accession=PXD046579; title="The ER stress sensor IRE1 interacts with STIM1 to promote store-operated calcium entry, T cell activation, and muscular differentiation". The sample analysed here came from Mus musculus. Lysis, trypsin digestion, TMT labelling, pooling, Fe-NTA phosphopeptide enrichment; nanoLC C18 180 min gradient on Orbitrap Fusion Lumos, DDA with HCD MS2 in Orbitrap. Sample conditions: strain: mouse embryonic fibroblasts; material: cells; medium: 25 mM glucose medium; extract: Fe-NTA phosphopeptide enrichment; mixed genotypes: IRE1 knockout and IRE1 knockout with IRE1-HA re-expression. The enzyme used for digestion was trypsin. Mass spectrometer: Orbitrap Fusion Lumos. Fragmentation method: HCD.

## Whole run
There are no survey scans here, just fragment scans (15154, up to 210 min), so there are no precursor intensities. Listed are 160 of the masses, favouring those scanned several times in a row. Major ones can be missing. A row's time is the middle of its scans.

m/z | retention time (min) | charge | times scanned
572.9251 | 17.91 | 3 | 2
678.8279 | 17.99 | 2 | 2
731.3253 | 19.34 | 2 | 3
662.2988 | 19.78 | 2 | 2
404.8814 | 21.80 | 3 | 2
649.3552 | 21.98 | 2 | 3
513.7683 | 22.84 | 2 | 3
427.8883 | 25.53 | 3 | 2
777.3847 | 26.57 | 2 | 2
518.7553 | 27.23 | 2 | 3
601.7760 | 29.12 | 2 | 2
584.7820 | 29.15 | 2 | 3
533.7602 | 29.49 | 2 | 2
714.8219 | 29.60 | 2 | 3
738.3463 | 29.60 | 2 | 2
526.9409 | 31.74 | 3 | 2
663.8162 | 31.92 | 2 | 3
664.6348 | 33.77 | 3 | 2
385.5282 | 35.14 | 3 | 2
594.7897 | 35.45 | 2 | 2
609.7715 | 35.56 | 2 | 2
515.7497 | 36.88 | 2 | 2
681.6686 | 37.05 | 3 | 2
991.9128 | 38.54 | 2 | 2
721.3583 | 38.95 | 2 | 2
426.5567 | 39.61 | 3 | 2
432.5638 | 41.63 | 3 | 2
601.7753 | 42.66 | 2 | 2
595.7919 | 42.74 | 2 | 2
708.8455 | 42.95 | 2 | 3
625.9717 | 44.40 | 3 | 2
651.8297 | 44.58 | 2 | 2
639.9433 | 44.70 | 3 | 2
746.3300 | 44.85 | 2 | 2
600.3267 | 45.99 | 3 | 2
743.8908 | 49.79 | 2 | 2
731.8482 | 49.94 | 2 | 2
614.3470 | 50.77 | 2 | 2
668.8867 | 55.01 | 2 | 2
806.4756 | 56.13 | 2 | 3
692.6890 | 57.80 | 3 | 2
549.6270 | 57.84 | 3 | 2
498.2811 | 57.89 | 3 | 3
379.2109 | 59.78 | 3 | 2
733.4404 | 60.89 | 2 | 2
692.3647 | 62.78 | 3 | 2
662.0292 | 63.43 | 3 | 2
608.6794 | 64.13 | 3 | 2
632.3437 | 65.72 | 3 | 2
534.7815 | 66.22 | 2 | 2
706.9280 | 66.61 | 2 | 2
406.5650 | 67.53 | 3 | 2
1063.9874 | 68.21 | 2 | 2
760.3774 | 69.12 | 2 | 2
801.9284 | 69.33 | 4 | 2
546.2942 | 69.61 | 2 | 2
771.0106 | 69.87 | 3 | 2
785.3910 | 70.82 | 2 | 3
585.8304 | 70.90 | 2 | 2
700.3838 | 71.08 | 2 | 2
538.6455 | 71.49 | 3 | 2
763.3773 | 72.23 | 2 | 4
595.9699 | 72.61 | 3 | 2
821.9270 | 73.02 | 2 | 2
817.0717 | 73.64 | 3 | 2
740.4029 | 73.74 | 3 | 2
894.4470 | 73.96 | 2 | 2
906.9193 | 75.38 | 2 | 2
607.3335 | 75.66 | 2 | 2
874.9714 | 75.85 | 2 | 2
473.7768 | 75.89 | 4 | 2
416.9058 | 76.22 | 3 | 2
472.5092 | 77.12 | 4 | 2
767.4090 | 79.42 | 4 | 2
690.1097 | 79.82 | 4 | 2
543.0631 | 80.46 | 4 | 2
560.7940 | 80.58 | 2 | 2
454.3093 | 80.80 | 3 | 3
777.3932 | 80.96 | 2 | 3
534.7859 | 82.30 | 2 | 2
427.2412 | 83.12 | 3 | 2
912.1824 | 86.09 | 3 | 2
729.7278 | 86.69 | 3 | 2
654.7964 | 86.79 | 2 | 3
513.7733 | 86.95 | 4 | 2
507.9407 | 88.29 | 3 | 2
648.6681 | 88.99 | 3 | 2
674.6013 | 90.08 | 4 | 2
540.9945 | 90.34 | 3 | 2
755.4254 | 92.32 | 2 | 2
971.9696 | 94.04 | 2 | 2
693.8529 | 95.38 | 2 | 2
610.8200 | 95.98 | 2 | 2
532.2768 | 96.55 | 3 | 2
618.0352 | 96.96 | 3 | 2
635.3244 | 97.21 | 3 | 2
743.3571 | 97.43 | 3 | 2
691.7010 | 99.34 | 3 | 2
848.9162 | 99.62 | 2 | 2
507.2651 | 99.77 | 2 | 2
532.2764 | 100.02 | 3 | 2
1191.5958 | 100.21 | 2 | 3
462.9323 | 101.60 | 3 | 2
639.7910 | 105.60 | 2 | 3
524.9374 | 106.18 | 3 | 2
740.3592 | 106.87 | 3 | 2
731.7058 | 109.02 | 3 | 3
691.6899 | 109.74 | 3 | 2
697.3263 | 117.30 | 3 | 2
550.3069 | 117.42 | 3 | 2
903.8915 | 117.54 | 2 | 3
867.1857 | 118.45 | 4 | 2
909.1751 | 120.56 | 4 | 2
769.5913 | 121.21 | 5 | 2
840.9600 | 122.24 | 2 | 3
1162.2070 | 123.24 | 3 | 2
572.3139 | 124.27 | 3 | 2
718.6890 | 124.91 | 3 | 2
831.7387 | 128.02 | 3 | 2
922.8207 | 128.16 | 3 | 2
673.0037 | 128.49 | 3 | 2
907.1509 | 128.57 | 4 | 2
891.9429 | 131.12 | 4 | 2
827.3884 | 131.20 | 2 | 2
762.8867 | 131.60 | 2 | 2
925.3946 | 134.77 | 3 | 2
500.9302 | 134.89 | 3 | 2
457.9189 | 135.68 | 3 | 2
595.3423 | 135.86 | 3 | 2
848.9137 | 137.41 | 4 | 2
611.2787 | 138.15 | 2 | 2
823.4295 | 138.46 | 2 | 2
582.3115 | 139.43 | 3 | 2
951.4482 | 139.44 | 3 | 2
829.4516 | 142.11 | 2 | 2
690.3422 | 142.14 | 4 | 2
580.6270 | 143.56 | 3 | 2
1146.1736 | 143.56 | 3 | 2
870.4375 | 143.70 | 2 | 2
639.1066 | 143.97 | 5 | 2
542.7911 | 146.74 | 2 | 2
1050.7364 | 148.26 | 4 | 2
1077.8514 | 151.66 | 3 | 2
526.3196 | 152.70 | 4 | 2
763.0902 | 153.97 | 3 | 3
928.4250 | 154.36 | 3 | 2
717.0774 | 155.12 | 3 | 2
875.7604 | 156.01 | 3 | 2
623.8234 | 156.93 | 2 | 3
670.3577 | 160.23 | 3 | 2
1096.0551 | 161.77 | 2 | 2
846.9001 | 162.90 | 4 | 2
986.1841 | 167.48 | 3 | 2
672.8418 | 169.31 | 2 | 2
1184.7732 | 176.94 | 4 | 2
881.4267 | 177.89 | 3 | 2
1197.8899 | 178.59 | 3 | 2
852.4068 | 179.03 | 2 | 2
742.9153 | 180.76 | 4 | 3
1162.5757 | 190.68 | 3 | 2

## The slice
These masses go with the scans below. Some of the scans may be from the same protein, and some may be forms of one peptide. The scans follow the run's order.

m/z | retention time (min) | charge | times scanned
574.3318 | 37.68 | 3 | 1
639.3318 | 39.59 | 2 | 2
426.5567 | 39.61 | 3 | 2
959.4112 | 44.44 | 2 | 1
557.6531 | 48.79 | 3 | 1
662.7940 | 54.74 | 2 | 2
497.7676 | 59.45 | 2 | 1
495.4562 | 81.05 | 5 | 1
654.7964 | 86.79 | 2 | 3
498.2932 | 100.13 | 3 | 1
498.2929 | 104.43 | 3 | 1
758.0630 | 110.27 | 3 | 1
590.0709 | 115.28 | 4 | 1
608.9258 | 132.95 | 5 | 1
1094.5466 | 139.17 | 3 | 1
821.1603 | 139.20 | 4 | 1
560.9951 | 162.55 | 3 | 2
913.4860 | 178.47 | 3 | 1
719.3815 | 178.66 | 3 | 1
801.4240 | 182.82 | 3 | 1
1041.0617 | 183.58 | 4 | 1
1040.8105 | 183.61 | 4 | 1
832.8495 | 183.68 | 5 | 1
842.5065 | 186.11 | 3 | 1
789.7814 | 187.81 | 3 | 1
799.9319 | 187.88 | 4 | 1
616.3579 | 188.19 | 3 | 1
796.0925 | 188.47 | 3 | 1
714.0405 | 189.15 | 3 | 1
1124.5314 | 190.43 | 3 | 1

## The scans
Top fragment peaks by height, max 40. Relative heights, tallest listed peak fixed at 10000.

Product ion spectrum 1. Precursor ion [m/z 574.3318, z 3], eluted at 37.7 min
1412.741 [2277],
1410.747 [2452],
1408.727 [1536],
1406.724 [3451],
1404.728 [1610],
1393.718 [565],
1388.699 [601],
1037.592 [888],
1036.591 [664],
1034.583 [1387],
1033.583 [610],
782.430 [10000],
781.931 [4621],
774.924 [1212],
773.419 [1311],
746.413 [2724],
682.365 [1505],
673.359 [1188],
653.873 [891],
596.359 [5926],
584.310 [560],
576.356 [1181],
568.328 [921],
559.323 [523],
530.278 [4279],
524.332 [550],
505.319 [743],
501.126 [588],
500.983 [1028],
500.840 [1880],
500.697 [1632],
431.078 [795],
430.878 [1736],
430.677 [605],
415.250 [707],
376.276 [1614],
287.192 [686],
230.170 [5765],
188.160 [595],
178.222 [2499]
Rank 1: [TMT6plex]-GQDGSGGK[TMT6plex]AEK[TMT6plex]
Posterior probability: 99%
Also possible: none
From: Poly [ADP-ribose] polymerase (Parp1, Q921K2)
Identified fragments: cleaved tag at 230.170, b1 at 287.192, y1 at 376.276, b2 at 415.250, y2 at 505.319, y6^2+ at 524.332, b3 at 530.278, precursor-18^3+ at 568.328, y3 at 576.356, y8^2+ at 596.359, y9^2+ at 653.873, b10^2+ at 673.359

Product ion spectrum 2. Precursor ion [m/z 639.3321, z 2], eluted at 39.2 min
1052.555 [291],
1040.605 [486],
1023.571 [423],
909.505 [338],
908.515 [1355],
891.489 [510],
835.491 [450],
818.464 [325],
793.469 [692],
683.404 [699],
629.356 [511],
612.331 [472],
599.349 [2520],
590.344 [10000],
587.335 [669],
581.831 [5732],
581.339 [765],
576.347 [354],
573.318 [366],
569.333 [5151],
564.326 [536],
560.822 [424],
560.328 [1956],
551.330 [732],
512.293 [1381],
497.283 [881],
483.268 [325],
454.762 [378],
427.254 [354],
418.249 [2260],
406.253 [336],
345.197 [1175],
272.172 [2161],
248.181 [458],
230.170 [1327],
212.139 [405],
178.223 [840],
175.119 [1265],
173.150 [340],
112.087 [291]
Rank 1: [TMT6plex]-DQRPLS[Phospho]PR
Posterior probability: 99%
Also possible: none
From: Serine protease FAM111A (Fam111a, Q9D2L9)
Identified fragments: R-17 immonium at 112.087, y1 at 175.119, cleaved tag at 230.170, y2 at 272.172, b1 at 345.197, y7-98^2+ at 418.249, b6-98^2+ at 454.762, y5-98 at 551.330, precursor-98^2+ at 590.344, b3-17 at 612.331, b3 at 629.356, y7-98 at 835.491, b6-98 at 908.515

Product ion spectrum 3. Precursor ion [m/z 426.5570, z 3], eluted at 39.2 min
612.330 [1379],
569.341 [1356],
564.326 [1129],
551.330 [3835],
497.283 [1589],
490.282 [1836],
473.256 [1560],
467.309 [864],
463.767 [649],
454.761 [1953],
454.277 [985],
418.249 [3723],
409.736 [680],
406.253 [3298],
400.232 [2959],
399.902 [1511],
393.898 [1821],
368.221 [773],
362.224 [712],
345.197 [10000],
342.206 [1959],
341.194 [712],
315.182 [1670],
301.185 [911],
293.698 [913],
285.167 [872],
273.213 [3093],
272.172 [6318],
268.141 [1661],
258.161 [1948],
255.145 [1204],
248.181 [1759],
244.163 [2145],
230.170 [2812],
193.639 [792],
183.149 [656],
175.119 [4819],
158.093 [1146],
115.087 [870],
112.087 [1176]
Same neutral mass as scan 2, at another charge and at about the same time. Shared peaks include that scan's b1, y1 and y2.
Rank 1: [TMT6plex]-DQRPLS[Phospho]PR
Posterior probability: 99%
Also possible: none
From: Serine protease FAM111A (Fam111a, Q9D2L9)
Identified fragments: R-17 immonium at 112.087, y1-17 at 158.093, y1 at 175.119, cleaved tag at 230.170, y2-17 at 255.145, y2 at 272.172, internal QR at 285.167, b3^2+ at 315.182, y3-98 at 341.194, b1 at 345.197, precursor-98^3+ at 393.898, y7-98^2+ at 418.249, y4-98 at 454.277, b6-98^2+ at 454.761, b2 at 473.256, y5-98 at 551.330, b3-17 at 612.330

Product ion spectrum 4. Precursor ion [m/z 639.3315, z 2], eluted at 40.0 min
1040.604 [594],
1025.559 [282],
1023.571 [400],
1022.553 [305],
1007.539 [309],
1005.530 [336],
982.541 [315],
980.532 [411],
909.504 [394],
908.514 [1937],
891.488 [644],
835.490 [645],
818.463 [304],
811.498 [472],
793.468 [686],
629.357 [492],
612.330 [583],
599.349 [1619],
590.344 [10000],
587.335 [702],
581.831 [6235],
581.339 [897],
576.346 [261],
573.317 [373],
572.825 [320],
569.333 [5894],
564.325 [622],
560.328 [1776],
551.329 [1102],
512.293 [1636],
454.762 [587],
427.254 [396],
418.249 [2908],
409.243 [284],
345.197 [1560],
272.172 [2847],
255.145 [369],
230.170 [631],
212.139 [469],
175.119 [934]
The same neutral mass as scan 3, in a different charge state. The peaks in common include that scan's b1, y1 and y2.
Rank 1: [TMT6plex]-DQRPLS[Phospho]PR
Posterior probability: 99%
Also possible: none
From: Serine protease FAM111A (Fam111a, Q9D2L9)
Identified fragments: y1 at 175.119, cleaved tag at 230.170, y2-17 at 255.145, y2 at 272.172, b1 at 345.197, y7-98^2+ at 418.249, b6-98^2+ at 454.762, y5-98 at 551.329, precursor-98^2+ at 590.344, b3-17 at 612.330, b3 at 629.357, y7-98 at 835.490, b6-98 at 908.514

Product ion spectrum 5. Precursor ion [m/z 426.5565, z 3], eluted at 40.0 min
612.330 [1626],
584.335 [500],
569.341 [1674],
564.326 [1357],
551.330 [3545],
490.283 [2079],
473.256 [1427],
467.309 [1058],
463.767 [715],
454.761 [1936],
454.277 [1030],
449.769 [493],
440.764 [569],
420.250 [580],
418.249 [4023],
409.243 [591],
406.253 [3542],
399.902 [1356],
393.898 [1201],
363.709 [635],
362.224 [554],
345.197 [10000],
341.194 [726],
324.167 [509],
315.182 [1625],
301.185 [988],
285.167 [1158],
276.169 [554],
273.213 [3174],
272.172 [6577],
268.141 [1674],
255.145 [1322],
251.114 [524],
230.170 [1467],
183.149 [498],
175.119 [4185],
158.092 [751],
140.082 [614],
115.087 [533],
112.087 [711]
The same neutral mass as scan 4, at another charge and at about the same time. Shared peaks include scan 4's b1, y1 and y2.
Rank 1: [TMT6plex]-DQRPLS[Phospho]PR
Posterior probability: 99%
Also possible: none
From: Serine protease FAM111A (Fam111a, Q9D2L9)
Identified fragments: R-17 immonium at 112.087, y1-17 at 158.092, y1 at 175.119, cleaved tag at 230.170, y2-17 at 255.145, y2 at 272.172, y5-98^2+ at 276.169, internal QR at 285.167, b3^2+ at 315.182, y3-98 at 341.194, b1 at 345.197, b4^2+ at 363.709, precursor-98^3+ at 393.898, y7-98^2+ at 418.249, b5^2+ at 420.250, y4-98 at 454.277, b6-98^2+ at 454.761, b2 at 473.256, y5-98 at 551.330, b3-17 at 612.330

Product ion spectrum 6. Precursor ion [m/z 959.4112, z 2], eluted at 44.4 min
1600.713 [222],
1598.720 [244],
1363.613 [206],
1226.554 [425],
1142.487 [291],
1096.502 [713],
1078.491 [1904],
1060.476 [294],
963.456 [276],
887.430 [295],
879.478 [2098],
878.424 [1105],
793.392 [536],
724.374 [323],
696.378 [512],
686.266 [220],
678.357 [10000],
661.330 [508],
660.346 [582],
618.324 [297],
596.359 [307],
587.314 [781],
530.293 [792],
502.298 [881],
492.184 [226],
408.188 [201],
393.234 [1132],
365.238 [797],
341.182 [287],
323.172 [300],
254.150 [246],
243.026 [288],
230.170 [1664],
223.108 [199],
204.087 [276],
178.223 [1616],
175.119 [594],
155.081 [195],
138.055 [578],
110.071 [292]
Rank 1: [TMT6plex]-YHGHS[Phospho]M[Oxidation]SDPGVSYR
Posterior probability: 50%
Also possible: [TMT6plex]-YHGHSM[Oxidation]S[Phospho]DPGVSYR, 50%
Too few site-determining ions to place the modification firmly.
From: Pyruvate dehydrogenase E1 component subunit alpha, somatic form, mitochondrial (Pdha1, P35486)
Identified fragments (first sequence): H immonium at 110.071, internal PG at 155.081, y1 at 175.119, cleaved tag at 230.170, internal PGV at 254.150, internal PGVS at 341.182, a1 at 365.238, b1 at 393.234, y3-17 at 408.188, a2 at 502.298, b2 at 530.293, b3 at 587.314, y6-18 at 660.346, y6-17 at 661.330, y6 at 678.357, a4 at 696.378, b4 at 724.374, y9-64 at 963.456, b8-98 at 1142.487

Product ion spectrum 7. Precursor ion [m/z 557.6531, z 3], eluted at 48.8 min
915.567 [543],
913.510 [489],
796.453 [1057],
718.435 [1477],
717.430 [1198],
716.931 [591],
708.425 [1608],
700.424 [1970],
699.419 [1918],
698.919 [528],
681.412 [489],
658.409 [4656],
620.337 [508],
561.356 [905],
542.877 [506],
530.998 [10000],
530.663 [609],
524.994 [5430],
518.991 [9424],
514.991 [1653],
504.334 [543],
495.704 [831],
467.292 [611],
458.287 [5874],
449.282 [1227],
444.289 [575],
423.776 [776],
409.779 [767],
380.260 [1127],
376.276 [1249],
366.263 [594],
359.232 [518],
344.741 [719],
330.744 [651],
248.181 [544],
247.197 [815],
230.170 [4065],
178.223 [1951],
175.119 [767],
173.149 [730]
Rank 1: [TMT6plex]-TK[TMT6plex]ASS[Phospho]PGQK[TMT6plex]
Posterior probability: 95%
Also possible: none
From: Transcription initiation factor TFIID subunit 3 (Taf3, Q5HZG4)
Identified fragments: cleaved tag at 230.170, b2^2+ at 344.741, y1 at 376.276, b3^2+ at 380.260, b4^2+ at 423.776, b5-98^2+ at 458.287, y2 at 504.334, precursor-98^3+ at 524.994, y3 at 561.356, y4 at 658.409, b5-98 at 915.567

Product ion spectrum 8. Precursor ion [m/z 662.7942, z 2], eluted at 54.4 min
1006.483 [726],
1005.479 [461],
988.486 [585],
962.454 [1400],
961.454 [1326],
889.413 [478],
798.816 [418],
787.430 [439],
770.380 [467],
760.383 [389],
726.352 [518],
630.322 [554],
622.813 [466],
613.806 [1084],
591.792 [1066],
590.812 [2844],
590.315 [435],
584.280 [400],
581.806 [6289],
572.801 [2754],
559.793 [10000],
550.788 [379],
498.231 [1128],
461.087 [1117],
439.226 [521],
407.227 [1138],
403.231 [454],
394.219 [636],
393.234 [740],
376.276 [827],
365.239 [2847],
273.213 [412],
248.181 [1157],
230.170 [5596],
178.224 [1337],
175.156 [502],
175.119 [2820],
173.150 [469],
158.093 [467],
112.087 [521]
Rank 1: [TMT6plex]-YGM[Oxidation]GTS[Phospho]VER
Posterior probability: 70%
Also possible: [TMT6plex]-YGM[Oxidation]GT[Phospho]SVER, 30%
Too few site-determining ions to place the modification firmly.
From: Pyruvate dehydrogenase E1 component subunit alpha, somatic form, mitochondrial (Pdha1, P35486)
Identified fragments (first sequence): R-17 immonium at 112.087, y1-17 at 158.093, y1 at 175.119, cleaved tag at 230.170, a1 at 365.239, b1 at 393.234, y3 at 403.231, b4-64 at 590.315, precursor-98^2+ at 613.806, y6-98 at 630.322

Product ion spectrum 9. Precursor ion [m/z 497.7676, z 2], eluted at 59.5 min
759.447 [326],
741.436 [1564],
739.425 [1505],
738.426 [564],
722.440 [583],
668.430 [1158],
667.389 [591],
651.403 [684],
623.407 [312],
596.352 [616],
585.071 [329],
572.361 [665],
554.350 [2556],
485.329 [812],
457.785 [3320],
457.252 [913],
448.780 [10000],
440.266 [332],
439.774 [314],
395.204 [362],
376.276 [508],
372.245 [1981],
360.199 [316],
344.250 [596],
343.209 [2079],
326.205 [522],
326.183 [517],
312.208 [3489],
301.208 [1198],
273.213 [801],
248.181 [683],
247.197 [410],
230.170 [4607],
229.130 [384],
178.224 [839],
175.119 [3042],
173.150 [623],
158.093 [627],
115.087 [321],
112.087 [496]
Rank 1: [TMT6plex]-AALS[Phospho]PAR
Posterior probability: 99%
Also possible: none
From: Transcription initiation factor TFIID subunit 3 (Taf3, Q5HZG4)
Identified fragments: R-17 immonium at 112.087, y1-17 at 158.093, y1 at 175.119, y2-17 at 229.130, cleaved tag at 230.170, a1 at 273.213, b1 at 301.208, y3-17 at 326.183, y3 at 343.209, a2 at 344.250, b2 at 372.245, precursor-98^2+ at 448.780, b3 at 485.329, b4-98 at 554.350, y6-98 at 596.352, b5-98 at 651.403, b6-98 at 722.440

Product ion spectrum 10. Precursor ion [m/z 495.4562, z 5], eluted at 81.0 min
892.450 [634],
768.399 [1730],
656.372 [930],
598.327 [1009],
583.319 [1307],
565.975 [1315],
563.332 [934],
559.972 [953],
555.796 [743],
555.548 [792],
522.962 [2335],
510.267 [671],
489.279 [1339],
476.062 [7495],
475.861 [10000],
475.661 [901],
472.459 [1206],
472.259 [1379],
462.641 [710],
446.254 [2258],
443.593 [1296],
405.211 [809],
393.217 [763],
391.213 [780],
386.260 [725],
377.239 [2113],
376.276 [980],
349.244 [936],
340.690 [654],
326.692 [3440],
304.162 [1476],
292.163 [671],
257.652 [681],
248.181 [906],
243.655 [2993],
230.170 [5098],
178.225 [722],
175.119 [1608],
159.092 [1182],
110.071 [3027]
Rank 1: [TMT6plex]-FHS[Phospho]PETHWK[TMT6plex]PVREER
Posterior probability: 99%
Also possible: none
From: tRNA endonuclease ANKZF1 (Ankzf1, Q80UU1)
Identified fragments: H immonium at 110.071, W immonium at 159.092, y1 at 175.119, cleaved tag at 230.170, b2^2+ at 257.652, b3-98^2+ at 292.163, y2 at 304.162, b4-98^2+ at 340.690, a1 at 349.244, b1 at 377.239, y6^2+ at 393.217, b5-98^2+ at 405.211, y8^3+ at 443.593, precursor-98^5+ at 475.861, precursor-98^5+ isotope at 476.062, y9^3+ at 489.279, y10^3+ at 522.962, y7-17^2+ at 563.332, y11^3+ at 565.975, b3-98 at 583.319, y12^3+ at 598.327, y8-17^2+ at 656.372, y6-17 at 768.399

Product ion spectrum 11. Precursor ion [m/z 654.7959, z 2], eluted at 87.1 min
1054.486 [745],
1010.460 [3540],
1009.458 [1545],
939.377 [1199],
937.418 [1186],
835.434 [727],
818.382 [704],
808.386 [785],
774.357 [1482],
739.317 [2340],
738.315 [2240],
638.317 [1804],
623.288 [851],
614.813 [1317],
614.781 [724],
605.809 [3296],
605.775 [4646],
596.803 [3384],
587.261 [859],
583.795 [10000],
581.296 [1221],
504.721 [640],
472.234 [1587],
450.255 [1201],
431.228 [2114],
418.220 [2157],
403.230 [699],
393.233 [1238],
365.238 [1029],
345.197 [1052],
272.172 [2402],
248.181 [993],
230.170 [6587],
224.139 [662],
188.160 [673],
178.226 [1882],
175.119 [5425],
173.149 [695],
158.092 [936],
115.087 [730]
Rank 1: [TMT6plex]-YGMGTS[Phospho]VER
Posterior probability: 85%
Also possible: [TMT6plex]-YGMGT[Phospho]SVER, 15%
Too few site-determining ions to place the modification firmly.
From: Pyruvate dehydrogenase E1 component subunit alpha, somatic form, mitochondrial (Pdha1, P35486)
Identified fragments (first sequence): y1-17 at 158.092, y1 at 175.119, cleaved tag at 230.170, a1 at 365.238, b1 at 393.233, y3 at 403.230, b2 at 450.255, b3 at 581.296, precursor-98^2+ at 605.809, b4 at 638.317, b6-98 at 808.386, y8-98 at 818.382

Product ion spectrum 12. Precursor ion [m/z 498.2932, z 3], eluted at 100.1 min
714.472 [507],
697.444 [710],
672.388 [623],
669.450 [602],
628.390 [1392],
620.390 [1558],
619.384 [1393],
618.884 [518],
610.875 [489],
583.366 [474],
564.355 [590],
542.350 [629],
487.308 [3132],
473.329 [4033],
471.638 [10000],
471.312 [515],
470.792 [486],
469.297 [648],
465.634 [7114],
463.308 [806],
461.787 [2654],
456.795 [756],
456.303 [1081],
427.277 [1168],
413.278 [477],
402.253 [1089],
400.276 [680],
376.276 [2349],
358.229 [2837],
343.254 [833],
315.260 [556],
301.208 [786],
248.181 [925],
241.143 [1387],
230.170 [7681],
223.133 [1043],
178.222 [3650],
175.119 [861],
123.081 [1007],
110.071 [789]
Rank 1: [TMT6plex]-LGSPIRS[Phospho]PK[TMT6plex]
Posterior probability: 99%
Also possible: none
From: Transcription initiation factor TFIID subunit 3 (Taf3, Q5HZG4)
Identified fragments: cleaved tag at 230.170, a1 at 315.260, b1 at 343.254, y1 at 376.276, b2 at 400.276, b6^2+ at 427.277, y2-17 at 456.303, b7-98^2+ at 461.787, precursor-98^3+ at 465.634, b3-18 at 469.297, y2 at 473.329, b3 at 487.308, y3-98 at 542.350, a5 at 669.450, b5 at 697.444

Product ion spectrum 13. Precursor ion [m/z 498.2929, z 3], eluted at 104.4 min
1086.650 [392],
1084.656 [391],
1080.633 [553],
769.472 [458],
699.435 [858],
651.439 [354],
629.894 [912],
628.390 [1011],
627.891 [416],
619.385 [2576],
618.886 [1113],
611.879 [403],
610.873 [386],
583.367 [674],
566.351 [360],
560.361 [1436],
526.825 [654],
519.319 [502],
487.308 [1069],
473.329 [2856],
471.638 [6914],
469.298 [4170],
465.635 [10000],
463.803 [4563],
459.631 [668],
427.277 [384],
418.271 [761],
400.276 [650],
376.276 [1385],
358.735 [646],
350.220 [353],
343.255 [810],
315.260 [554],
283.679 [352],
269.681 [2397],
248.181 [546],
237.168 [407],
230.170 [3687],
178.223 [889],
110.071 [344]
Same precursor as scan 12, but 4 min later. A modification may sit on another residue here, which would move the fragments between the two sites. Recurring here: scan 12's b1, b2, y1 and y2.
Rank 1: [TMT6plex]-LGS[Phospho]PIRSPK[TMT6plex]
Posterior probability: 99%
Also possible: none
From: Transcription initiation factor TFIID subunit 3 (Taf3, Q5HZG4)
Identified fragments: cleaved tag at 230.170, y2^2+ at 237.168, a1 at 315.260, b1 at 343.255, y4-17^2+ at 350.220, y4^2+ at 358.735, y1 at 376.276, b2 at 400.276, b6-98^2+ at 418.271, y6^2+ at 463.803, precursor-98^3+ at 465.635, b3-98 at 469.298, y2 at 473.329, y8-98^2+ at 526.825, y3 at 560.361, b4-98 at 566.351, y4-17 at 699.435

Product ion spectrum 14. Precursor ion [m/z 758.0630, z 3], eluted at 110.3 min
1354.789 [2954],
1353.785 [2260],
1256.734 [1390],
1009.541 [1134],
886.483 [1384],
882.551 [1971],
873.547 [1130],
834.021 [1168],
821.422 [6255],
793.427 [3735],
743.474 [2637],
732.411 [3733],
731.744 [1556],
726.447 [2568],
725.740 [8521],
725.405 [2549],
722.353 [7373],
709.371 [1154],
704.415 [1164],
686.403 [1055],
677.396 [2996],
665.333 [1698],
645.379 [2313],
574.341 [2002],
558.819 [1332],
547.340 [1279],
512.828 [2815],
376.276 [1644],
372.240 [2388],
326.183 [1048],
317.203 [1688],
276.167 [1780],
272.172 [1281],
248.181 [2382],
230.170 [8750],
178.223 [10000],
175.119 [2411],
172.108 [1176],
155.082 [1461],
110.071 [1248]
Rank 1: [TMT6plex]-SSSSSGVPYS[Phospho]PAIPNK[TMT6plex]R
Posterior probability: 99%
Also possible: none
From: Exocyst complex component 7 (Exoc7, O35250)
Identified fragments: y1 at 175.119, cleaved tag at 230.170, b1 at 317.203, y4^2+ at 372.240, y7^2+ at 512.828, y8-98^2+ at 547.340, b5 at 665.333, y10-98^2+ at 677.396, b6 at 722.353, precursor-98^3+ at 725.405, y4-17 at 726.447, y4 at 743.474, a7 at 793.427, b7 at 821.422, y9-98 at 1256.734, y10-98 at 1353.785, y10-98 isotope at 1354.789

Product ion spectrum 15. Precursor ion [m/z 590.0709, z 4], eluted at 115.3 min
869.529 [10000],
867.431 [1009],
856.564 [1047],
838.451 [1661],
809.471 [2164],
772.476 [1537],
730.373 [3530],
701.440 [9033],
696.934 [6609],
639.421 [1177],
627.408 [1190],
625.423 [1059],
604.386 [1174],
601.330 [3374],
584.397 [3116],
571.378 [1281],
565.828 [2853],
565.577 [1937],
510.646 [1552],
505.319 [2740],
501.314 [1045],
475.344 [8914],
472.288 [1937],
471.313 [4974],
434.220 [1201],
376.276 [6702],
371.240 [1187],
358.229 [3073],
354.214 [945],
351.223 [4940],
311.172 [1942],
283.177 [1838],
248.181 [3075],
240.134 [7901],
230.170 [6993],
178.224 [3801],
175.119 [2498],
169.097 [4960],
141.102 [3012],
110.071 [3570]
Rank 1: [TMT6plex]-QLLPAK[TMT6plex]S[Phospho]VDHEETPVR
Posterior probability: 99%
Also possible: none
From: Discoidin, CUB and LCCL domain-containing protein 2 (Dcbld2, Q91ZV3)
Identified fragments: H immonium at 110.071, y1 at 175.119, cleaved tag at 230.170, y3-17 at 354.214, b1 at 358.229, y3 at 371.240, y7^2+ at 434.220, b2 at 471.313, y4 at 472.288, precursor-98^4+ at 565.577, precursor-98^4+ isotope at 565.828, b3 at 584.397, y5 at 601.330, b8-98^2+ at 639.421, b9-98^2+ at 696.934, y6 at 730.373, y13-98^2+ at 838.451, y7 at 867.431

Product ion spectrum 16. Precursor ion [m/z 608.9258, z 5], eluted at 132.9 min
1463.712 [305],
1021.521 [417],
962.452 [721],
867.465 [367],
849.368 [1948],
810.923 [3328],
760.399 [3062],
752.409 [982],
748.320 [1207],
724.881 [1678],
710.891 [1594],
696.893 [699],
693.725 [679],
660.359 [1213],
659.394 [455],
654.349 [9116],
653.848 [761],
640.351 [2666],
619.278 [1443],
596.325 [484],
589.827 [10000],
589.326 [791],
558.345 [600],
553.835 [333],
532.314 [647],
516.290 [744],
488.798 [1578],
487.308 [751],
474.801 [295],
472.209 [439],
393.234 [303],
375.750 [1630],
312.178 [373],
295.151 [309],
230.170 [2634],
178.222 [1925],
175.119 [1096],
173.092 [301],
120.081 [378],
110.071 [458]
Rank 1: [TMT6plex]-YK[TMT6plex]PESDELTAEK[TMT6plex]ITEFC[Carbamidomethyl]HR
Posterior probability: 99%
Also possible: none
From: Protein disulfide-isomerase (P4hb, P09103)
Identified fragments: H immonium at 110.071, F immonium at 120.081, internal TA at 173.092, y1 at 175.119, cleaved tag at 230.170, y2-17 at 295.151, y2 at 312.178, b2^2+ at 375.750, b1 at 393.234, y3 at 472.209, internal EK[TMT6plex] at 487.308, b4^2+ at 488.798, b5^2+ at 532.314, internal AEK[TMT6plex] at 558.345, b6^2+ at 589.827, y4 at 619.278, b7^2+ at 654.349, internal TAEK[TMT6plex] at 659.394, y8^2+ at 660.359, b12^3+ at 693.725, b8^2+ at 710.891, y9^2+ at 724.881, y5 at 748.320, b9-18^2+ at 752.409, y10^2+ at 760.399, y11^2+ at 810.923, y6 at 849.368, y12^2+ at 867.465, y7 at 962.452

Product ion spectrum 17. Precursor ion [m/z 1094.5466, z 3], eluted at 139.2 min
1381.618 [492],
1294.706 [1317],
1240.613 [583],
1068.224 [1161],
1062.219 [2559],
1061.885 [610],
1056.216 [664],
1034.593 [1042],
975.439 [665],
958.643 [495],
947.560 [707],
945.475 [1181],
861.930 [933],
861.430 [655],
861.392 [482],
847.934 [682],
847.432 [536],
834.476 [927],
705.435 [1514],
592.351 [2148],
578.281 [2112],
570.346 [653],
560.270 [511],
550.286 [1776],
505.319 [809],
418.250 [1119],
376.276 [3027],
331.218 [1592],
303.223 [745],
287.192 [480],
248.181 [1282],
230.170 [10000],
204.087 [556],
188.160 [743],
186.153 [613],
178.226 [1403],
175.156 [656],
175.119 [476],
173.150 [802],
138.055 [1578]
Rank 1: [TMT6plex]-TSC[Carbamidomethyl]PGENTSSGGK[TMT6plex]VS[Phospho]PYSLEISEK[TMT6plex]
Posterior probability: 95%
Also possible: none
From: tRNA endonuclease ANKZF1 (Ankzf1, Q80UU1)
Identified fragments: cleaved tag at 230.170, a1 at 303.223, b1 at 331.218, y1 at 376.276, b2 at 418.250, y2 at 505.319, a3 at 550.286, b3-18 at 560.270, b3 at 578.281, y3 at 592.351, y4 at 705.435, y5 at 834.476, b6 at 861.392, b13^2+ at 861.430, b13^2+ isotope at 861.930, b15-98^2+ at 945.475, y6 at 947.560, b7 at 975.439, y7 at 1034.593, precursor-98^3+ at 1061.885, y9 at 1294.706

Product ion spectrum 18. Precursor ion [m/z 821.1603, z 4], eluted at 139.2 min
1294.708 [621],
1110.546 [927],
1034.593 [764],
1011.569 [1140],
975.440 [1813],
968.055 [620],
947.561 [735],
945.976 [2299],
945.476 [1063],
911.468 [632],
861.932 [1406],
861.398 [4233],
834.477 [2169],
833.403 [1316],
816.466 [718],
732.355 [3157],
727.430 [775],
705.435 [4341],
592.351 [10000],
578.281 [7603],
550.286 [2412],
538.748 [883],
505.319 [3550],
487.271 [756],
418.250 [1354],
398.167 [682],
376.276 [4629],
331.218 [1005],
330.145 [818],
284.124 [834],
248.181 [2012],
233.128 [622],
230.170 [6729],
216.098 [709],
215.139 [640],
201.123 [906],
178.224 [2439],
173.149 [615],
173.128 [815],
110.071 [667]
The same neutral mass as scan 17, in a different charge state and at about the same time. Recurring here: that scan's y1, y2, y3, y4, y5, y6, y7 and y9.
Rank 1: [TMT6plex]-TSC[Carbamidomethyl]PGENTSSGGK[TMT6plex]VS[Phospho]PYSLEISEK[TMT6plex]
Posterior probability: 60%
Also possible: [TMT6plex]-TSC[Carbamidomethyl]PGENTSS[Phospho]GGK[TMT6plex]VSPYSLEISEK[TMT6plex], 20%; [TMT6plex]-TSC[Carbamidomethyl]PGENTS[Phospho]SGGK[TMT6plex]VSPYSLEISEK[TMT6plex], 15%
Too few site-determining ions to place the modification firmly.
From: tRNA endonuclease ANKZF1 (Ankzf1, Q80UU1)
Identified fragments (first sequence): internal SL-28 at 173.128, internal SL at 201.123, internal NT at 216.098, cleaved tag at 230.170, internal PGE at 284.124, b1 at 331.218, y1 at 376.276, internal PGEN at 398.167, b2 at 418.250, y2 at 505.319, a3 at 550.286, b3 at 578.281, y3 at 592.351, y4 at 705.435, b5 at 732.355, y5-18 at 816.466, a6 at 833.403, y5 at 834.477, b6 at 861.398, b15-98^2+ at 945.476, b15-98^2+ isotope at 945.976, y6 at 947.561, b7 at 975.440, y7 at 1034.593, y9 at 1294.708

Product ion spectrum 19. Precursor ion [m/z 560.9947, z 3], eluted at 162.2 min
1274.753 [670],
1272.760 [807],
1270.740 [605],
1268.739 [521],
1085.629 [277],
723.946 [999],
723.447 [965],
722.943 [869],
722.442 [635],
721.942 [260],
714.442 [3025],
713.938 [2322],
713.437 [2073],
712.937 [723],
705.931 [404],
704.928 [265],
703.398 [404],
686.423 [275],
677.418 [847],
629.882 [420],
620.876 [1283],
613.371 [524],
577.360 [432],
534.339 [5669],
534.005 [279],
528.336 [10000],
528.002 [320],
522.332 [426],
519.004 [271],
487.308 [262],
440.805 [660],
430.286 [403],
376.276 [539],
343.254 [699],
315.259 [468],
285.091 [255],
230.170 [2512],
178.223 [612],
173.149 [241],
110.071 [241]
Rank 1: [TMT6plex]-LSGFS[Phospho]FK[TMT6plex]K[TMT6plex]
Posterior probability: 99%
Also possible: none
From: Myristoylated alanine-rich C-kinase substrate (Marcks, P26645)
Identified fragments: cleaved tag at 230.170, a1 at 315.259, b1 at 343.254, y1 at 376.276, b2 at 430.286, y3^2+ at 440.805, b3 at 487.308, precursor-98^3+ at 528.336, y6-98^2+ at 577.360, y7-98^2+ at 620.876, b5-98 at 703.398

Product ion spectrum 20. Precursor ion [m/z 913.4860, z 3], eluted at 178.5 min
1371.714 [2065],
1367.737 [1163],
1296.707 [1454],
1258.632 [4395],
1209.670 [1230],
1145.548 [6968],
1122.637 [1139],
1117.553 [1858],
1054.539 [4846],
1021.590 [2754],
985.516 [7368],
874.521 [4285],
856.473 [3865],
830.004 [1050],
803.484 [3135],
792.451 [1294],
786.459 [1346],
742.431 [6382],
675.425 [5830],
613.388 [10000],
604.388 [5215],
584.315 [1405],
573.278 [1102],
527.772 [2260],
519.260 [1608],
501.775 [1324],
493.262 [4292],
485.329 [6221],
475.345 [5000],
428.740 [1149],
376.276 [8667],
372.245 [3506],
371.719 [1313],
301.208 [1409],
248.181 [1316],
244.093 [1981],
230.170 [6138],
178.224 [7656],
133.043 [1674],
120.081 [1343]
Rank 1: [TMT6plex]-AALQENEC[Carbamidomethyl]LLASSTFAQAEVK[TMT6plex]
Posterior probability: 99%
Also possible: none
From: Leucine-rich PPR motif-containing protein, mitochondrial (Lrpprc, Q6PB66)
Identified fragments: F immonium at 120.081, C(cam) immonium at 133.043, cleaved tag at 230.170, internal EN at 244.093, b1 at 301.208, b2 at 372.245, y1 at 376.276, y2 at 475.345, b3 at 485.329, y3 at 604.388, b4 at 613.388, y4 at 675.425, b5 at 742.431, y5-17 at 786.459, y5 at 803.484, b6 at 856.473, y6 at 874.521, b7 at 985.516, y7 at 1021.590, y17-18^2+ at 1054.539, a8 at 1117.553, y8 at 1122.637, b8 at 1145.548, y9 at 1209.670, b9 at 1258.632, y10 at 1296.707, y11 at 1367.737, b10 at 1371.714

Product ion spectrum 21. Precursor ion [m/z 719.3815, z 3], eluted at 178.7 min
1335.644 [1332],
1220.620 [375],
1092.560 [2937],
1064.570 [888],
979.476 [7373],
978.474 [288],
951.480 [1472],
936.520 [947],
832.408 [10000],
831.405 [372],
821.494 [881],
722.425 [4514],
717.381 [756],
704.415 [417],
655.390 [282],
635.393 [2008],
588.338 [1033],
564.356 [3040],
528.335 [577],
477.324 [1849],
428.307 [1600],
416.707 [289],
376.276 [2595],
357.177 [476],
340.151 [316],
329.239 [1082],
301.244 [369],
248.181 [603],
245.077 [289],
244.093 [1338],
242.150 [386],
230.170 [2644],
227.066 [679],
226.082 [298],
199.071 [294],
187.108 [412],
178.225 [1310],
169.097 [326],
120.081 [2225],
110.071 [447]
Rank 1: [TMT6plex]-VVC[Carbamidomethyl]EDFLQDVSASTK[TMT6plex]
Posterior probability: 99%
Also possible: none
From: Poly [ADP-ribose] polymerase (Parp1, Q921K2)
Identified fragments: F immonium at 120.081, internal VS-18 at 169.097, internal VS at 187.108, internal ED-18 at 227.066, cleaved tag at 230.170, internal LQ at 242.150, internal QD at 244.093, internal ED at 245.077, a1 at 301.244, b1 at 329.239, internal LQD at 357.177, y1 at 376.276, b2 at 428.307, y2 at 477.324, y3 at 564.356, b3 at 588.338, y4 at 635.393, y5-18 at 704.415, b4 at 717.381, y5 at 722.425, y6 at 821.494, b5 at 832.408, y7 at 936.520, a6 at 951.480, b6 at 979.476, y8 at 1064.570, b7 at 1092.560, b8 at 1220.620, b9 at 1335.644

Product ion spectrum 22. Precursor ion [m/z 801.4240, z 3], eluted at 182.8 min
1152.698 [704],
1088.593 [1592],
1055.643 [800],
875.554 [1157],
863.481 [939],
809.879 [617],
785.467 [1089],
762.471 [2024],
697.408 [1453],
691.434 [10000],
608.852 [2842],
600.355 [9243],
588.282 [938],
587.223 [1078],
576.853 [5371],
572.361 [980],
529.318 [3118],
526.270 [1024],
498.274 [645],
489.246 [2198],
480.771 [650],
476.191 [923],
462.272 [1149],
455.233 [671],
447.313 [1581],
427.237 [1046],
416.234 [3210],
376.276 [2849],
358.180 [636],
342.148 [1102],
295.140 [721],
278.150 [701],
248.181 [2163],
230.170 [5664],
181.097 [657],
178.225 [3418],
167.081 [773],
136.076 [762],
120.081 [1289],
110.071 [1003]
Rank 1: [TMT6plex]-ADLAPPS[Phospho]PQPPM[Oxidation]LAPFAK[TMT6plex]
Posterior probability: 99%
Also possible: none
From: Transcription initiation factor TFIID subunit 3 (Taf3, Q5HZG4)
Identified fragments: F immonium at 120.081, cleaved tag at 230.170, internal PPM[Oxidation] at 342.148, internal PM[Oxidation]L at 358.180, y1 at 376.276, b2 at 416.234, y2 at 447.313, internal PPM[Oxidation]L at 455.233, internal PPM[Oxidation]LA at 526.270, b3 at 529.318, a4 at 572.361, y9-64^2+ at 576.853, internal PPS[Phospho]PQ at 587.223, b4 at 600.355, y9^2+ at 608.852, y4 at 691.434, b5 at 697.408, y5 at 762.471, b7-98 at 863.481, y6 at 875.554, y8-64 at 1055.643, b9-98 at 1088.593, y9-64 at 1152.698

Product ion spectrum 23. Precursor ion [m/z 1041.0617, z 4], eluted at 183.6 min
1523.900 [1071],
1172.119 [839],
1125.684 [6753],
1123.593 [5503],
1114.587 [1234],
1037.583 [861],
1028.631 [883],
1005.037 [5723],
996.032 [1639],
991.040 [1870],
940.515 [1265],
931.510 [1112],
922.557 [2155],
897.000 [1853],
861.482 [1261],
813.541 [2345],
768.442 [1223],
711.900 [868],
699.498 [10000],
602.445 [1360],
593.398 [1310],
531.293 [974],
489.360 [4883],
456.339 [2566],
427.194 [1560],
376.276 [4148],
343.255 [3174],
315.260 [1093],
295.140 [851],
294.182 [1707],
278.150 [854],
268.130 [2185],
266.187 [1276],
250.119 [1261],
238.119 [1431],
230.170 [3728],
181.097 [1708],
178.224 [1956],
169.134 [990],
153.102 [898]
Rank 1: [TMT6plex]-LIHTLDDRTQLWASEPGT[Phospho]PPVPTSLPSQNPILK[TMT6plex] as its M+1 isotope
Posterior probability: 90%
Also possible: [TMT6plex]-LIHTLDDRTQLWAS[Phospho]EPGTPPVPTSLPSQNPILK[TMT6plex] as its M+1 isotope, 10%
Too few site-determining ions to place the modification firmly.
From: Serrate RNA effector molecule homolog (Srrt, Q99MR6)
Identified fragments (first sequence): cleaved tag at 230.170, internal PPV at 294.182, a1 at 315.260, b1 at 343.255, y1 at 376.276, internal PSQN at 427.194, b2 at 456.339, y2 at 489.360, b3 at 593.398, y3 at 602.445, y4 at 699.498, b10^2+ at 711.900, b11^2+ at 768.442, y5 at 813.541, b12^2+ at 861.482, b13^2+ at 897.000, b6 at 922.557, b14-18^2+ at 931.510, b14^2+ at 940.515, y16-17^2+ at 991.040, b15-18^2+ at 996.032, b15^2+ at 1005.037, y7 at 1028.631, b7 at 1037.583, b18-98^2+ at 1123.593, y8 at 1125.684, b19-98^2+ at 1172.119, y12 at 1523.900

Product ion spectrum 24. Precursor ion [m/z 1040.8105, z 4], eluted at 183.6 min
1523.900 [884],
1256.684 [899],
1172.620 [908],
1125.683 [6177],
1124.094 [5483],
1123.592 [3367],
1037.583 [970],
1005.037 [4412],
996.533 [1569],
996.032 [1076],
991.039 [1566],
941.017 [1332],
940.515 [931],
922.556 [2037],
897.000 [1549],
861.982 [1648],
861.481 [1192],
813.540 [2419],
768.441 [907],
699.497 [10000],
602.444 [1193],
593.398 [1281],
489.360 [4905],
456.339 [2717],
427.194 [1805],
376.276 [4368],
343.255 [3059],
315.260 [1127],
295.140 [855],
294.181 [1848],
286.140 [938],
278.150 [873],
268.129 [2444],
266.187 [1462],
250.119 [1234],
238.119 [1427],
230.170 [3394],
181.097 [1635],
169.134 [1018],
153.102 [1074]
Rank 1: [TMT6plex]-LIHTLDDRTQLWASEPGT[Phospho]PPVPTSLPSQNPILK[TMT6plex]
Posterior probability: 95%
Also possible: none
From: Serrate RNA effector molecule homolog (Srrt, Q99MR6)
Identified fragments: cleaved tag at 230.170, internal PTS-18 at 268.129, internal PTS at 286.140, internal PPV at 294.181, a1 at 315.260, b1 at 343.255, y1 at 376.276, internal PSQN at 427.194, b2 at 456.339, y2 at 489.360, b3 at 593.398, y3 at 602.444, y4 at 699.497, b11^2+ at 768.441, y5 at 813.540, b12^2+ at 861.481, b12^2+ isotope at 861.982, b13^2+ at 897.000, b6 at 922.556, b14^2+ at 940.515, b14^2+ isotope at 941.017, y16-17^2+ at 991.039, b15-18^2+ at 996.032, b15-17^2+ at 996.533, b15^2+ at 1005.037, b7 at 1037.583, b18-98^2+ at 1123.592, b18-98^2+ isotope at 1124.094, y8 at 1125.683, y12 at 1523.900

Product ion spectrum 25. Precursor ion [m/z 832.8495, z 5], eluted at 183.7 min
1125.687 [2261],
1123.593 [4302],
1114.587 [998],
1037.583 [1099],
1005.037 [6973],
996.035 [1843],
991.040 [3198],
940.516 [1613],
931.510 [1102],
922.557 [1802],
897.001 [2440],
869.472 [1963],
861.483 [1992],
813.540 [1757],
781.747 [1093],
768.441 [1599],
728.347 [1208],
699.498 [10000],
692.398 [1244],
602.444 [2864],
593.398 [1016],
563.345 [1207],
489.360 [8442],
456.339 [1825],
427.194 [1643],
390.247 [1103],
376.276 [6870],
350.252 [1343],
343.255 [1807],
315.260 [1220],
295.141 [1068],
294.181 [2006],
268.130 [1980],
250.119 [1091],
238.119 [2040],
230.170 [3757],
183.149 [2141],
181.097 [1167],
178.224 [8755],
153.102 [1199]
Same neutral mass as scan 24, at another charge and at about the same time. Recurring here: that scan's b14^2+, b15^2+, y1, y2, y3, y4, y5 and y8.
Rank 1: [TMT6plex]-LIHTLDDRTQLWASEPGT[Phospho]PPVPTSLPSQNPILK[TMT6plex]
Posterior probability: 80%
Also possible: [TMT6plex]-LIHTLDDRTQLWAS[Phospho]EPGTPPVPTSLPSQNPILK[TMT6plex], 10%
Too few site-determining ions to place the modification firmly.
From: Serrate RNA effector molecule homolog (Srrt, Q99MR6)
Identified fragments (first sequence): cleaved tag at 230.170, internal PPV at 294.181, a1 at 315.260, b1 at 343.255, y4^2+ at 350.252, y1 at 376.276, internal PSQN at 427.194, b2 at 456.339, y2 at 489.360, y8^2+ at 563.345, b3 at 593.398, y3 at 602.444, y4 at 699.498, b11^2+ at 768.441, y5 at 813.540, b12^2+ at 861.483, b13^2+ at 897.001, b6 at 922.557, b14-18^2+ at 931.510, b14^2+ at 940.516, y16-17^2+ at 991.040, b15-18^2+ at 996.035, b15^2+ at 1005.037, b7 at 1037.583, b18-98^2+ at 1123.593, y8 at 1125.687

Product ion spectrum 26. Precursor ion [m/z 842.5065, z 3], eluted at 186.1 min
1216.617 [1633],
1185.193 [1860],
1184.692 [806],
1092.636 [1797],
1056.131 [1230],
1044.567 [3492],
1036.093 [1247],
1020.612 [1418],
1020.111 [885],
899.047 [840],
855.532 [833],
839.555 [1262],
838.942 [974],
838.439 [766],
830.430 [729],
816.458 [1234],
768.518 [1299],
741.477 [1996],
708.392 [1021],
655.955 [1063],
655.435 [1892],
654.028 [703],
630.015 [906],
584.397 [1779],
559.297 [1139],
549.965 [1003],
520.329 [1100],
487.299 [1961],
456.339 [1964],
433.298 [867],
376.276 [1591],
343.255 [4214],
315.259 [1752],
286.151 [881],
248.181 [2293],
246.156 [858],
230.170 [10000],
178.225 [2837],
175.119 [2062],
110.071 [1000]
Rank 1: [TMT6plex]-LIQALALK[TMT6plex]GDVESIEAIQR
Posterior probability: 99%
Also possible: none
From: Leucine-rich PPR motif-containing protein, mitochondrial (Lrpprc, Q6PB66)
Identified fragments: y1 at 175.119, cleaved tag at 230.170, y2-17 at 286.151, a1 at 315.259, b1 at 343.255, b2 at 456.339, y4 at 487.299, b3 at 584.397, b4 at 655.435, b10^2+ at 741.477, b5 at 768.518, y7 at 816.458, b6 at 839.555, b12^2+ at 855.532, b13^2+ at 899.047, b15^2+ at 1020.111, b15^2+ isotope at 1020.612, y9 at 1044.567, y11 at 1216.617

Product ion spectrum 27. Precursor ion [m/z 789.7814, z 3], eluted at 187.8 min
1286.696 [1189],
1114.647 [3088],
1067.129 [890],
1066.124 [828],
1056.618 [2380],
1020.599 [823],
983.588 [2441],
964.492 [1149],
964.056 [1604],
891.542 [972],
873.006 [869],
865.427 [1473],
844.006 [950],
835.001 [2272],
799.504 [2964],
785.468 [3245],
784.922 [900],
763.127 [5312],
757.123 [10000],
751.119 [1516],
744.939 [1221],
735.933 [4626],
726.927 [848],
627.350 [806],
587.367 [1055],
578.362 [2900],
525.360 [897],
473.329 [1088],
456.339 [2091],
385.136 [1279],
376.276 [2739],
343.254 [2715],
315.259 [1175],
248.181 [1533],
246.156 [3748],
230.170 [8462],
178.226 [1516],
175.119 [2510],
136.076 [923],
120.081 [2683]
Rank 1: [TMT6plex]-LLS[Phospho]TK[TMT6plex]GDSLDVVLLEAR
Posterior probability: 98%
Also possible: none
From: Transcription initiation factor TFIID subunit 3 (Taf3, Q5HZG4)
Identified fragments: y1 at 175.119, cleaved tag at 230.170, y2 at 246.156, a1 at 315.259, b1 at 343.254, b2 at 456.339, b3-98 at 525.360, b7-98^2+ at 578.362, b7^2+ at 627.350, b10-98^2+ at 735.933, precursor-98^3+ at 757.123, b10^2+ at 784.922, b11-98^2+ at 785.468, y7 at 799.504, b12-98^2+ at 835.001, y14^2+ at 873.006, b13-98^2+ at 891.542, y16-98^2+ at 964.056, y10 at 1114.647, y12 at 1286.696

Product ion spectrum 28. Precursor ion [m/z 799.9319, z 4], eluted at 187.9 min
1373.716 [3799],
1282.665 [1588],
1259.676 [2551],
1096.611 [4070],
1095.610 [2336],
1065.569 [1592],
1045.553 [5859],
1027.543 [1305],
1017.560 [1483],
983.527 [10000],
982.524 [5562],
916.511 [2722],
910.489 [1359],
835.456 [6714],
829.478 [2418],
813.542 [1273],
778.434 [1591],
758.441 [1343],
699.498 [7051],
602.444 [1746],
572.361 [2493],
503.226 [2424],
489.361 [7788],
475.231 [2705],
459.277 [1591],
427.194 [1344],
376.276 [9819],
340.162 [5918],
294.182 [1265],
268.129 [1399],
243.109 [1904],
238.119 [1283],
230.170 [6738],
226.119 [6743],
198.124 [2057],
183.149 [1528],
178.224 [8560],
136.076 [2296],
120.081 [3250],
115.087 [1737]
Relative to scan 24, the neutral mass is about 963.51 Da lighter. Recurring here: scan 24's y1, y2, y3, y4 and y5.
Rank 1: [TMT6plex]-TQLWASEPGT[Phospho]PPVPTSLPSQNPILK[TMT6plex]
Posterior probability: 80%
Also possible: [TMT6plex]-TQLWASEPGTPPVPTS[Phospho]LPSQNPILK[TMT6plex], 10%; [TMT6plex]-TQLWASEPGTPPVPTSLPS[Phospho]QNPILK[TMT6plex], 5%
Too few site-determining ions to place the modification firmly.
From: Serrate RNA effector molecule homolog (Srrt, Q99MR6)
Identified fragments (first sequence): cleaved tag at 230.170, internal PPV at 294.182, internal QNP at 340.162, y1 at 376.276, internal PSQN at 427.194, b2 at 459.277, y2 at 489.361, b3 at 572.361, y3 at 602.444, y4 at 699.498, b4 at 758.441, y5 at 813.542, b5 at 829.478, b6 at 916.511, a7 at 1017.560, b7-18 at 1027.543, b7 at 1045.553, b10-98 at 1282.665

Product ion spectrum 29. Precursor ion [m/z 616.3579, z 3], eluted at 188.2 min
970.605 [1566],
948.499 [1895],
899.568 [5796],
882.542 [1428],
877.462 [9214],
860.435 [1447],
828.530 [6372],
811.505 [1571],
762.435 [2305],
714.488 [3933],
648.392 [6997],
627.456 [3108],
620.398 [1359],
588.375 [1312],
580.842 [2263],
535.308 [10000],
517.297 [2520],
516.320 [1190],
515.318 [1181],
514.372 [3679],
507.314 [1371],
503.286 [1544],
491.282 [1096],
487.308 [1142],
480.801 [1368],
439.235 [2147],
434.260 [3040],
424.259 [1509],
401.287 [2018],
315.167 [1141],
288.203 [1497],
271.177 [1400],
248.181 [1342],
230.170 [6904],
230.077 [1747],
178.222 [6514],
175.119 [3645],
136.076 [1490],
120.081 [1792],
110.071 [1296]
Rank 1: [TMT6plex]-GFTLNDAANSLLIIR
Posterior probability: 99%
Also possible: none
From: Leucine-rich PPR motif-containing protein, mitochondrial (Lrpprc, Q6PB66)
Identified fragments: F immonium at 120.081, y1 at 175.119, internal ND at 230.077, cleaved tag at 230.170, y2-17 at 271.177, y2 at 288.203, internal NSL at 315.167, y3 at 401.287, b2 at 434.260, a3 at 507.314, y4 at 514.372, b3-18 at 517.297, b3 at 535.308, a4 at 620.398, y5 at 627.456, b4 at 648.392, y6 at 714.488, b5 at 762.435, y7-17 at 811.505, y7 at 828.530, b6-17 at 860.435, b6 at 877.462, y8-17 at 882.542, y8 at 899.568, b7 at 948.499, y9 at 970.605

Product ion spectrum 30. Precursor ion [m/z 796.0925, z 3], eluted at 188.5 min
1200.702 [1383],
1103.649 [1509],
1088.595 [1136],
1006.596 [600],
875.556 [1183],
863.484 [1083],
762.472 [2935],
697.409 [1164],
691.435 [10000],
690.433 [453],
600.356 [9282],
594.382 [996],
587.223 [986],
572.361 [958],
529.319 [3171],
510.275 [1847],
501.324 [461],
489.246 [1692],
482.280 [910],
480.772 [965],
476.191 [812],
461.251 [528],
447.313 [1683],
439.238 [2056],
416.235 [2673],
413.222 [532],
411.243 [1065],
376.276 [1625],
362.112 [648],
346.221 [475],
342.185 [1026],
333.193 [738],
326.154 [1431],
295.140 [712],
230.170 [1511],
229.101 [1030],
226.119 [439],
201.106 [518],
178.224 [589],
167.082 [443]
Relative to scan 22, the neutral mass is about 15.99 Da lighter. Shared peaks include scan 22's b3, b4, b5, y1, y2, y4, y5 and y6.
Rank 1: [TMT6plex]-ADLAPPS[Phospho]PQPPMLAPFAK[TMT6plex]
Posterior probability: 99%
Also possible: none
From: Transcription initiation factor TFIID subunit 3 (Taf3, Q5HZG4)
Identified fragments: internal PM-28 at 201.106, internal PQ at 226.119, internal PM at 229.101, cleaved tag at 230.170, internal PPM at 326.154, internal PML at 342.185, y4^2+ at 346.221, internal PPS[Phospho] at 362.112, y1 at 376.276, internal PMLA at 413.222, b2 at 416.235, internal PPML at 439.238, y2 at 447.313, a3 at 501.324, internal PPMLA at 510.275, b3 at 529.319, a4 at 572.361, internal PPS[Phospho]PQ at 587.223, y3 at 594.382, b4 at 600.356, y4 at 691.435, b5 at 697.409, y5 at 762.472, b7-98 at 863.484, y6 at 875.556, y7 at 1006.596, b9-98 at 1088.595, y8 at 1103.649, y9 at 1200.702

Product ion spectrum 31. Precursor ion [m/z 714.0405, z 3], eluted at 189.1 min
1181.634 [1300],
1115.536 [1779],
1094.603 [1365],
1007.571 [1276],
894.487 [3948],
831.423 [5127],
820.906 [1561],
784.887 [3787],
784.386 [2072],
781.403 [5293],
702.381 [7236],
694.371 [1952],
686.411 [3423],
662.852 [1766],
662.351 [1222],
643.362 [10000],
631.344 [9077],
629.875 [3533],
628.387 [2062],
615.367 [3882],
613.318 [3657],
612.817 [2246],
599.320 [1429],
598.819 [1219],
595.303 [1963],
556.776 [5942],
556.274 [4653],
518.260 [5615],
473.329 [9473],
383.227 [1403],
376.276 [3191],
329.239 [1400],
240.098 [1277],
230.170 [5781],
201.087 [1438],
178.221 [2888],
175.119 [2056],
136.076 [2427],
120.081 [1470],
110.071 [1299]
Rank 1: [TMT6plex]-C[Carbamidomethyl]GAIAEQSSLLSVFC[Carbamidomethyl]LR
Posterior probability: 99%
Also possible: none
From: Leucine-rich PPR motif-containing protein, mitochondrial (Lrpprc, Q6PB66)
Identified fragments: F immonium at 120.081, y1 at 175.119, cleaved tag at 230.170, b3 at 518.260, y4 at 595.303, b4 at 631.344, y5 at 694.371, b5 at 702.381, y6 at 781.403, b6 at 831.423, y7 at 894.487, y8 at 1007.571, y9 at 1094.603, b9-18 at 1115.536, y10 at 1181.634

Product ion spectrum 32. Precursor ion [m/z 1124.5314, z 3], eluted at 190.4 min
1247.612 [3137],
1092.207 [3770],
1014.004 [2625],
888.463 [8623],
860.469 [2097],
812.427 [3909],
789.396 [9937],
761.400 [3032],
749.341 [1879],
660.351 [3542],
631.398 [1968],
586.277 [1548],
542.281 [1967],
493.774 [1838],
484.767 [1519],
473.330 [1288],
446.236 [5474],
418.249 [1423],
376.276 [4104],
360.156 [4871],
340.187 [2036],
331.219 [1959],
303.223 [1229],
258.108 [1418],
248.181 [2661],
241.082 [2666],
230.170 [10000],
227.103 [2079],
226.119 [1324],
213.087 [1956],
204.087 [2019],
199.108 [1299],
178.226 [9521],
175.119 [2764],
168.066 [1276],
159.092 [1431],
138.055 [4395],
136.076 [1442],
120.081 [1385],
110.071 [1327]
Rank 1: [TMT6plex]-TSNQEVPFDVPELWFGDDRPSLS[Phospho]PSSR
Posterior probability: 80%
Also possible: [TMT6plex]-TSNQEVPFDVPELWFGDDRPS[Phospho]LSPSSR, 10%
Too few site-determining ions to place the modification firmly.
From: Leucine-rich PPR motif-containing protein, mitochondrial (Lrpprc, Q6PB66)
Identified fragments (first sequence): F immonium at 120.081, W immonium at 159.092, y1 at 175.119, internal PE-28 at 199.108, internal PE at 227.103, cleaved tag at 230.170, internal QE at 258.108, a1 at 303.223, b1 at 331.219, internal PEL at 340.187, internal PFD at 360.156, b2 at 418.249, y4 at 446.236, y9-98^2+ at 484.767, y10-98^2+ at 542.281, b4 at 660.351, a5 at 761.400, b5 at 789.396, y8-98 at 812.427, a6 at 860.469, b6 at 888.463, y18-98^2+ at 1014.004, b9 at 1247.612

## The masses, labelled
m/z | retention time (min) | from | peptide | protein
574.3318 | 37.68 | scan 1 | [TMT6plex]-GQDGSGGK[TMT6plex]AEK[TMT6plex] | Parp1
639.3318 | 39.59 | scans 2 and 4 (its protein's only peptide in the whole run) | [TMT6plex]-DQRPLS[Phospho]PR | Fam111a (rests on one peptide)
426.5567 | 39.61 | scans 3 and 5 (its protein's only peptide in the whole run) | [TMT6plex]-DQRPLS[Phospho]PR | Fam111a (rests on one peptide)
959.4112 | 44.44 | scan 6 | [TMT6plex]-YHGHS[Phospho]M[Oxidation]SDPGVSYR (site uncertain) | Pdha1
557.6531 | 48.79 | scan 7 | [TMT6plex]-TK[TMT6plex]ASS[Phospho]PGQK[TMT6plex] | Taf3
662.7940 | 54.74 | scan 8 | [TMT6plex]-YGM[Oxidation]GTS[Phospho]VER (site uncertain) | Pdha1
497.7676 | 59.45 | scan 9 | [TMT6plex]-AALS[Phospho]PAR | Taf3
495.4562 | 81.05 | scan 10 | [TMT6plex]-FHS[Phospho]PETHWK[TMT6plex]PVREER | Ankzf1
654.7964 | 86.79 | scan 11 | [TMT6plex]-YGMGTS[Phospho]VER (site uncertain) | Pdha1
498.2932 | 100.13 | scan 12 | [TMT6plex]-LGSPIRS[Phospho]PK[TMT6plex] | Taf3
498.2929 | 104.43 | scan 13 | [TMT6plex]-LGS[Phospho]PIRSPK[TMT6plex] | Taf3
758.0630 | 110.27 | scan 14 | [TMT6plex]-SSSSSGVPYS[Phospho]PAIPNK[TMT6plex]R | Exoc7
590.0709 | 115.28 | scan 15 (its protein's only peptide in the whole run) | [TMT6plex]-QLLPAK[TMT6plex]S[Phospho]VDHEETPVR | Dcbld2 (rests on one peptide)
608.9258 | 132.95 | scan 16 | [TMT6plex]-YK[TMT6plex]PESDELTAEK[TMT6plex]ITEFC[Carbamidomethyl]HR | P4hb
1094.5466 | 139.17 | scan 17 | [TMT6plex]-TSC[Carbamidomethyl]PGENTSSGGK[TMT6plex]VS[Phospho]PYSLEISEK[TMT6plex] | Ankzf1
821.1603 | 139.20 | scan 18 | [TMT6plex]-TSC[Carbamidomethyl]PGENTSSGGK[TMT6plex]VS[Phospho]PYSLEISEK[TMT6plex] (site uncertain) | Ankzf1
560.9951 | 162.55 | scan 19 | [TMT6plex]-LSGFS[Phospho]FK[TMT6plex]K[TMT6plex] | Marcks
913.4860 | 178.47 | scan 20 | [TMT6plex]-AALQENEC[Carbamidomethyl]LLASSTFAQAEVK[TMT6plex] | Lrpprc
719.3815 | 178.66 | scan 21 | [TMT6plex]-VVC[Carbamidomethyl]EDFLQDVSASTK[TMT6plex] | Parp1
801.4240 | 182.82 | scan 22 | [TMT6plex]-ADLAPPS[Phospho]PQPPM[Oxidation]LAPFAK[TMT6plex] | Taf3
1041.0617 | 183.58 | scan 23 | [TMT6plex]-LIHTLDDRTQLWASEPGT[Phospho]PPVPTSLPSQNPILK[TMT6plex] as its M+1 isotope (site uncertain) | Srrt
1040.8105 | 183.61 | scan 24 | [TMT6plex]-LIHTLDDRTQLWASEPGT[Phospho]PPVPTSLPSQNPILK[TMT6plex] | Srrt
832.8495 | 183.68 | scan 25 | [TMT6plex]-LIHTLDDRTQLWASEPGT[Phospho]PPVPTSLPSQNPILK[TMT6plex] (site uncertain) | Srrt
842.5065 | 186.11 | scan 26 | [TMT6plex]-LIQALALK[TMT6plex]GDVESIEAIQR | Lrpprc
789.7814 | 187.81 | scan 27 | [TMT6plex]-LLS[Phospho]TK[TMT6plex]GDSLDVVLLEAR | Taf3
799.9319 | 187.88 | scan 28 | [TMT6plex]-TQLWASEPGT[Phospho]PPVPTSLPSQNPILK[TMT6plex] (site uncertain) | Srrt
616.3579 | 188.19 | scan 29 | [TMT6plex]-GFTLNDAANSLLIIR | Lrpprc
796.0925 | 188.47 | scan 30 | [TMT6plex]-ADLAPPS[Phospho]PQPPMLAPFAK[TMT6plex] | Taf3
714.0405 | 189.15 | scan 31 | [TMT6plex]-C[Carbamidomethyl]GAIAEQSSLLSVFC[Carbamidomethyl]LR | Lrpprc
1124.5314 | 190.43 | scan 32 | [TMT6plex]-TSNQEVPFDVPELWFGDDRPSLS[Phospho]PSSR (site uncertain) | Lrpprc

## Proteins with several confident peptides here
- Scans 1 and 21: 2 peptides of Poly [ADP-ribose] polymerase (Parp1, Q921K2). These scans cover residues 98-108 and 454-468 of its 1014 residues.
- Scans 6, 8 and 11: 2 peptides of Pyruvate dehydrogenase E1 component subunit alpha, somatic form, mitochondrial (Pdha1, P35486). These scans cover residues 227-235 and 289-302 of its 390 residues.
- Scans 7, 9, 12, 13, 22, 27 and 30: 5 peptides of Transcription initiation factor TFIID subunit 3 (Taf3, Q5HZG4). These scans cover residues 197-213, 237-254, 274-282 and 288-303 of its 932 residues.
- Scans 10, 17 and 18: 2 peptides of tRNA endonuclease ANKZF1 (Ankzf1, Q80UU1). These scans cover residues 72-95 and 383-397 of its 748 residues.
- Scans 20, 26, 29, 31 and 32: 5 peptides of Leucine-rich PPR motif-containing protein, mitochondrial (Lrpprc, Q6PB66). These scans cover residues 492-512, 1001-1027, 1098-1112, 1144-1162 and 1275-1291 of its 1392 residues.
- Scans 23, 24, 25 and 28: 2 peptides of Serrate RNA effector molecule homolog (Srrt, Q99MR6). These scans cover residues 526-558 of its 875 residues.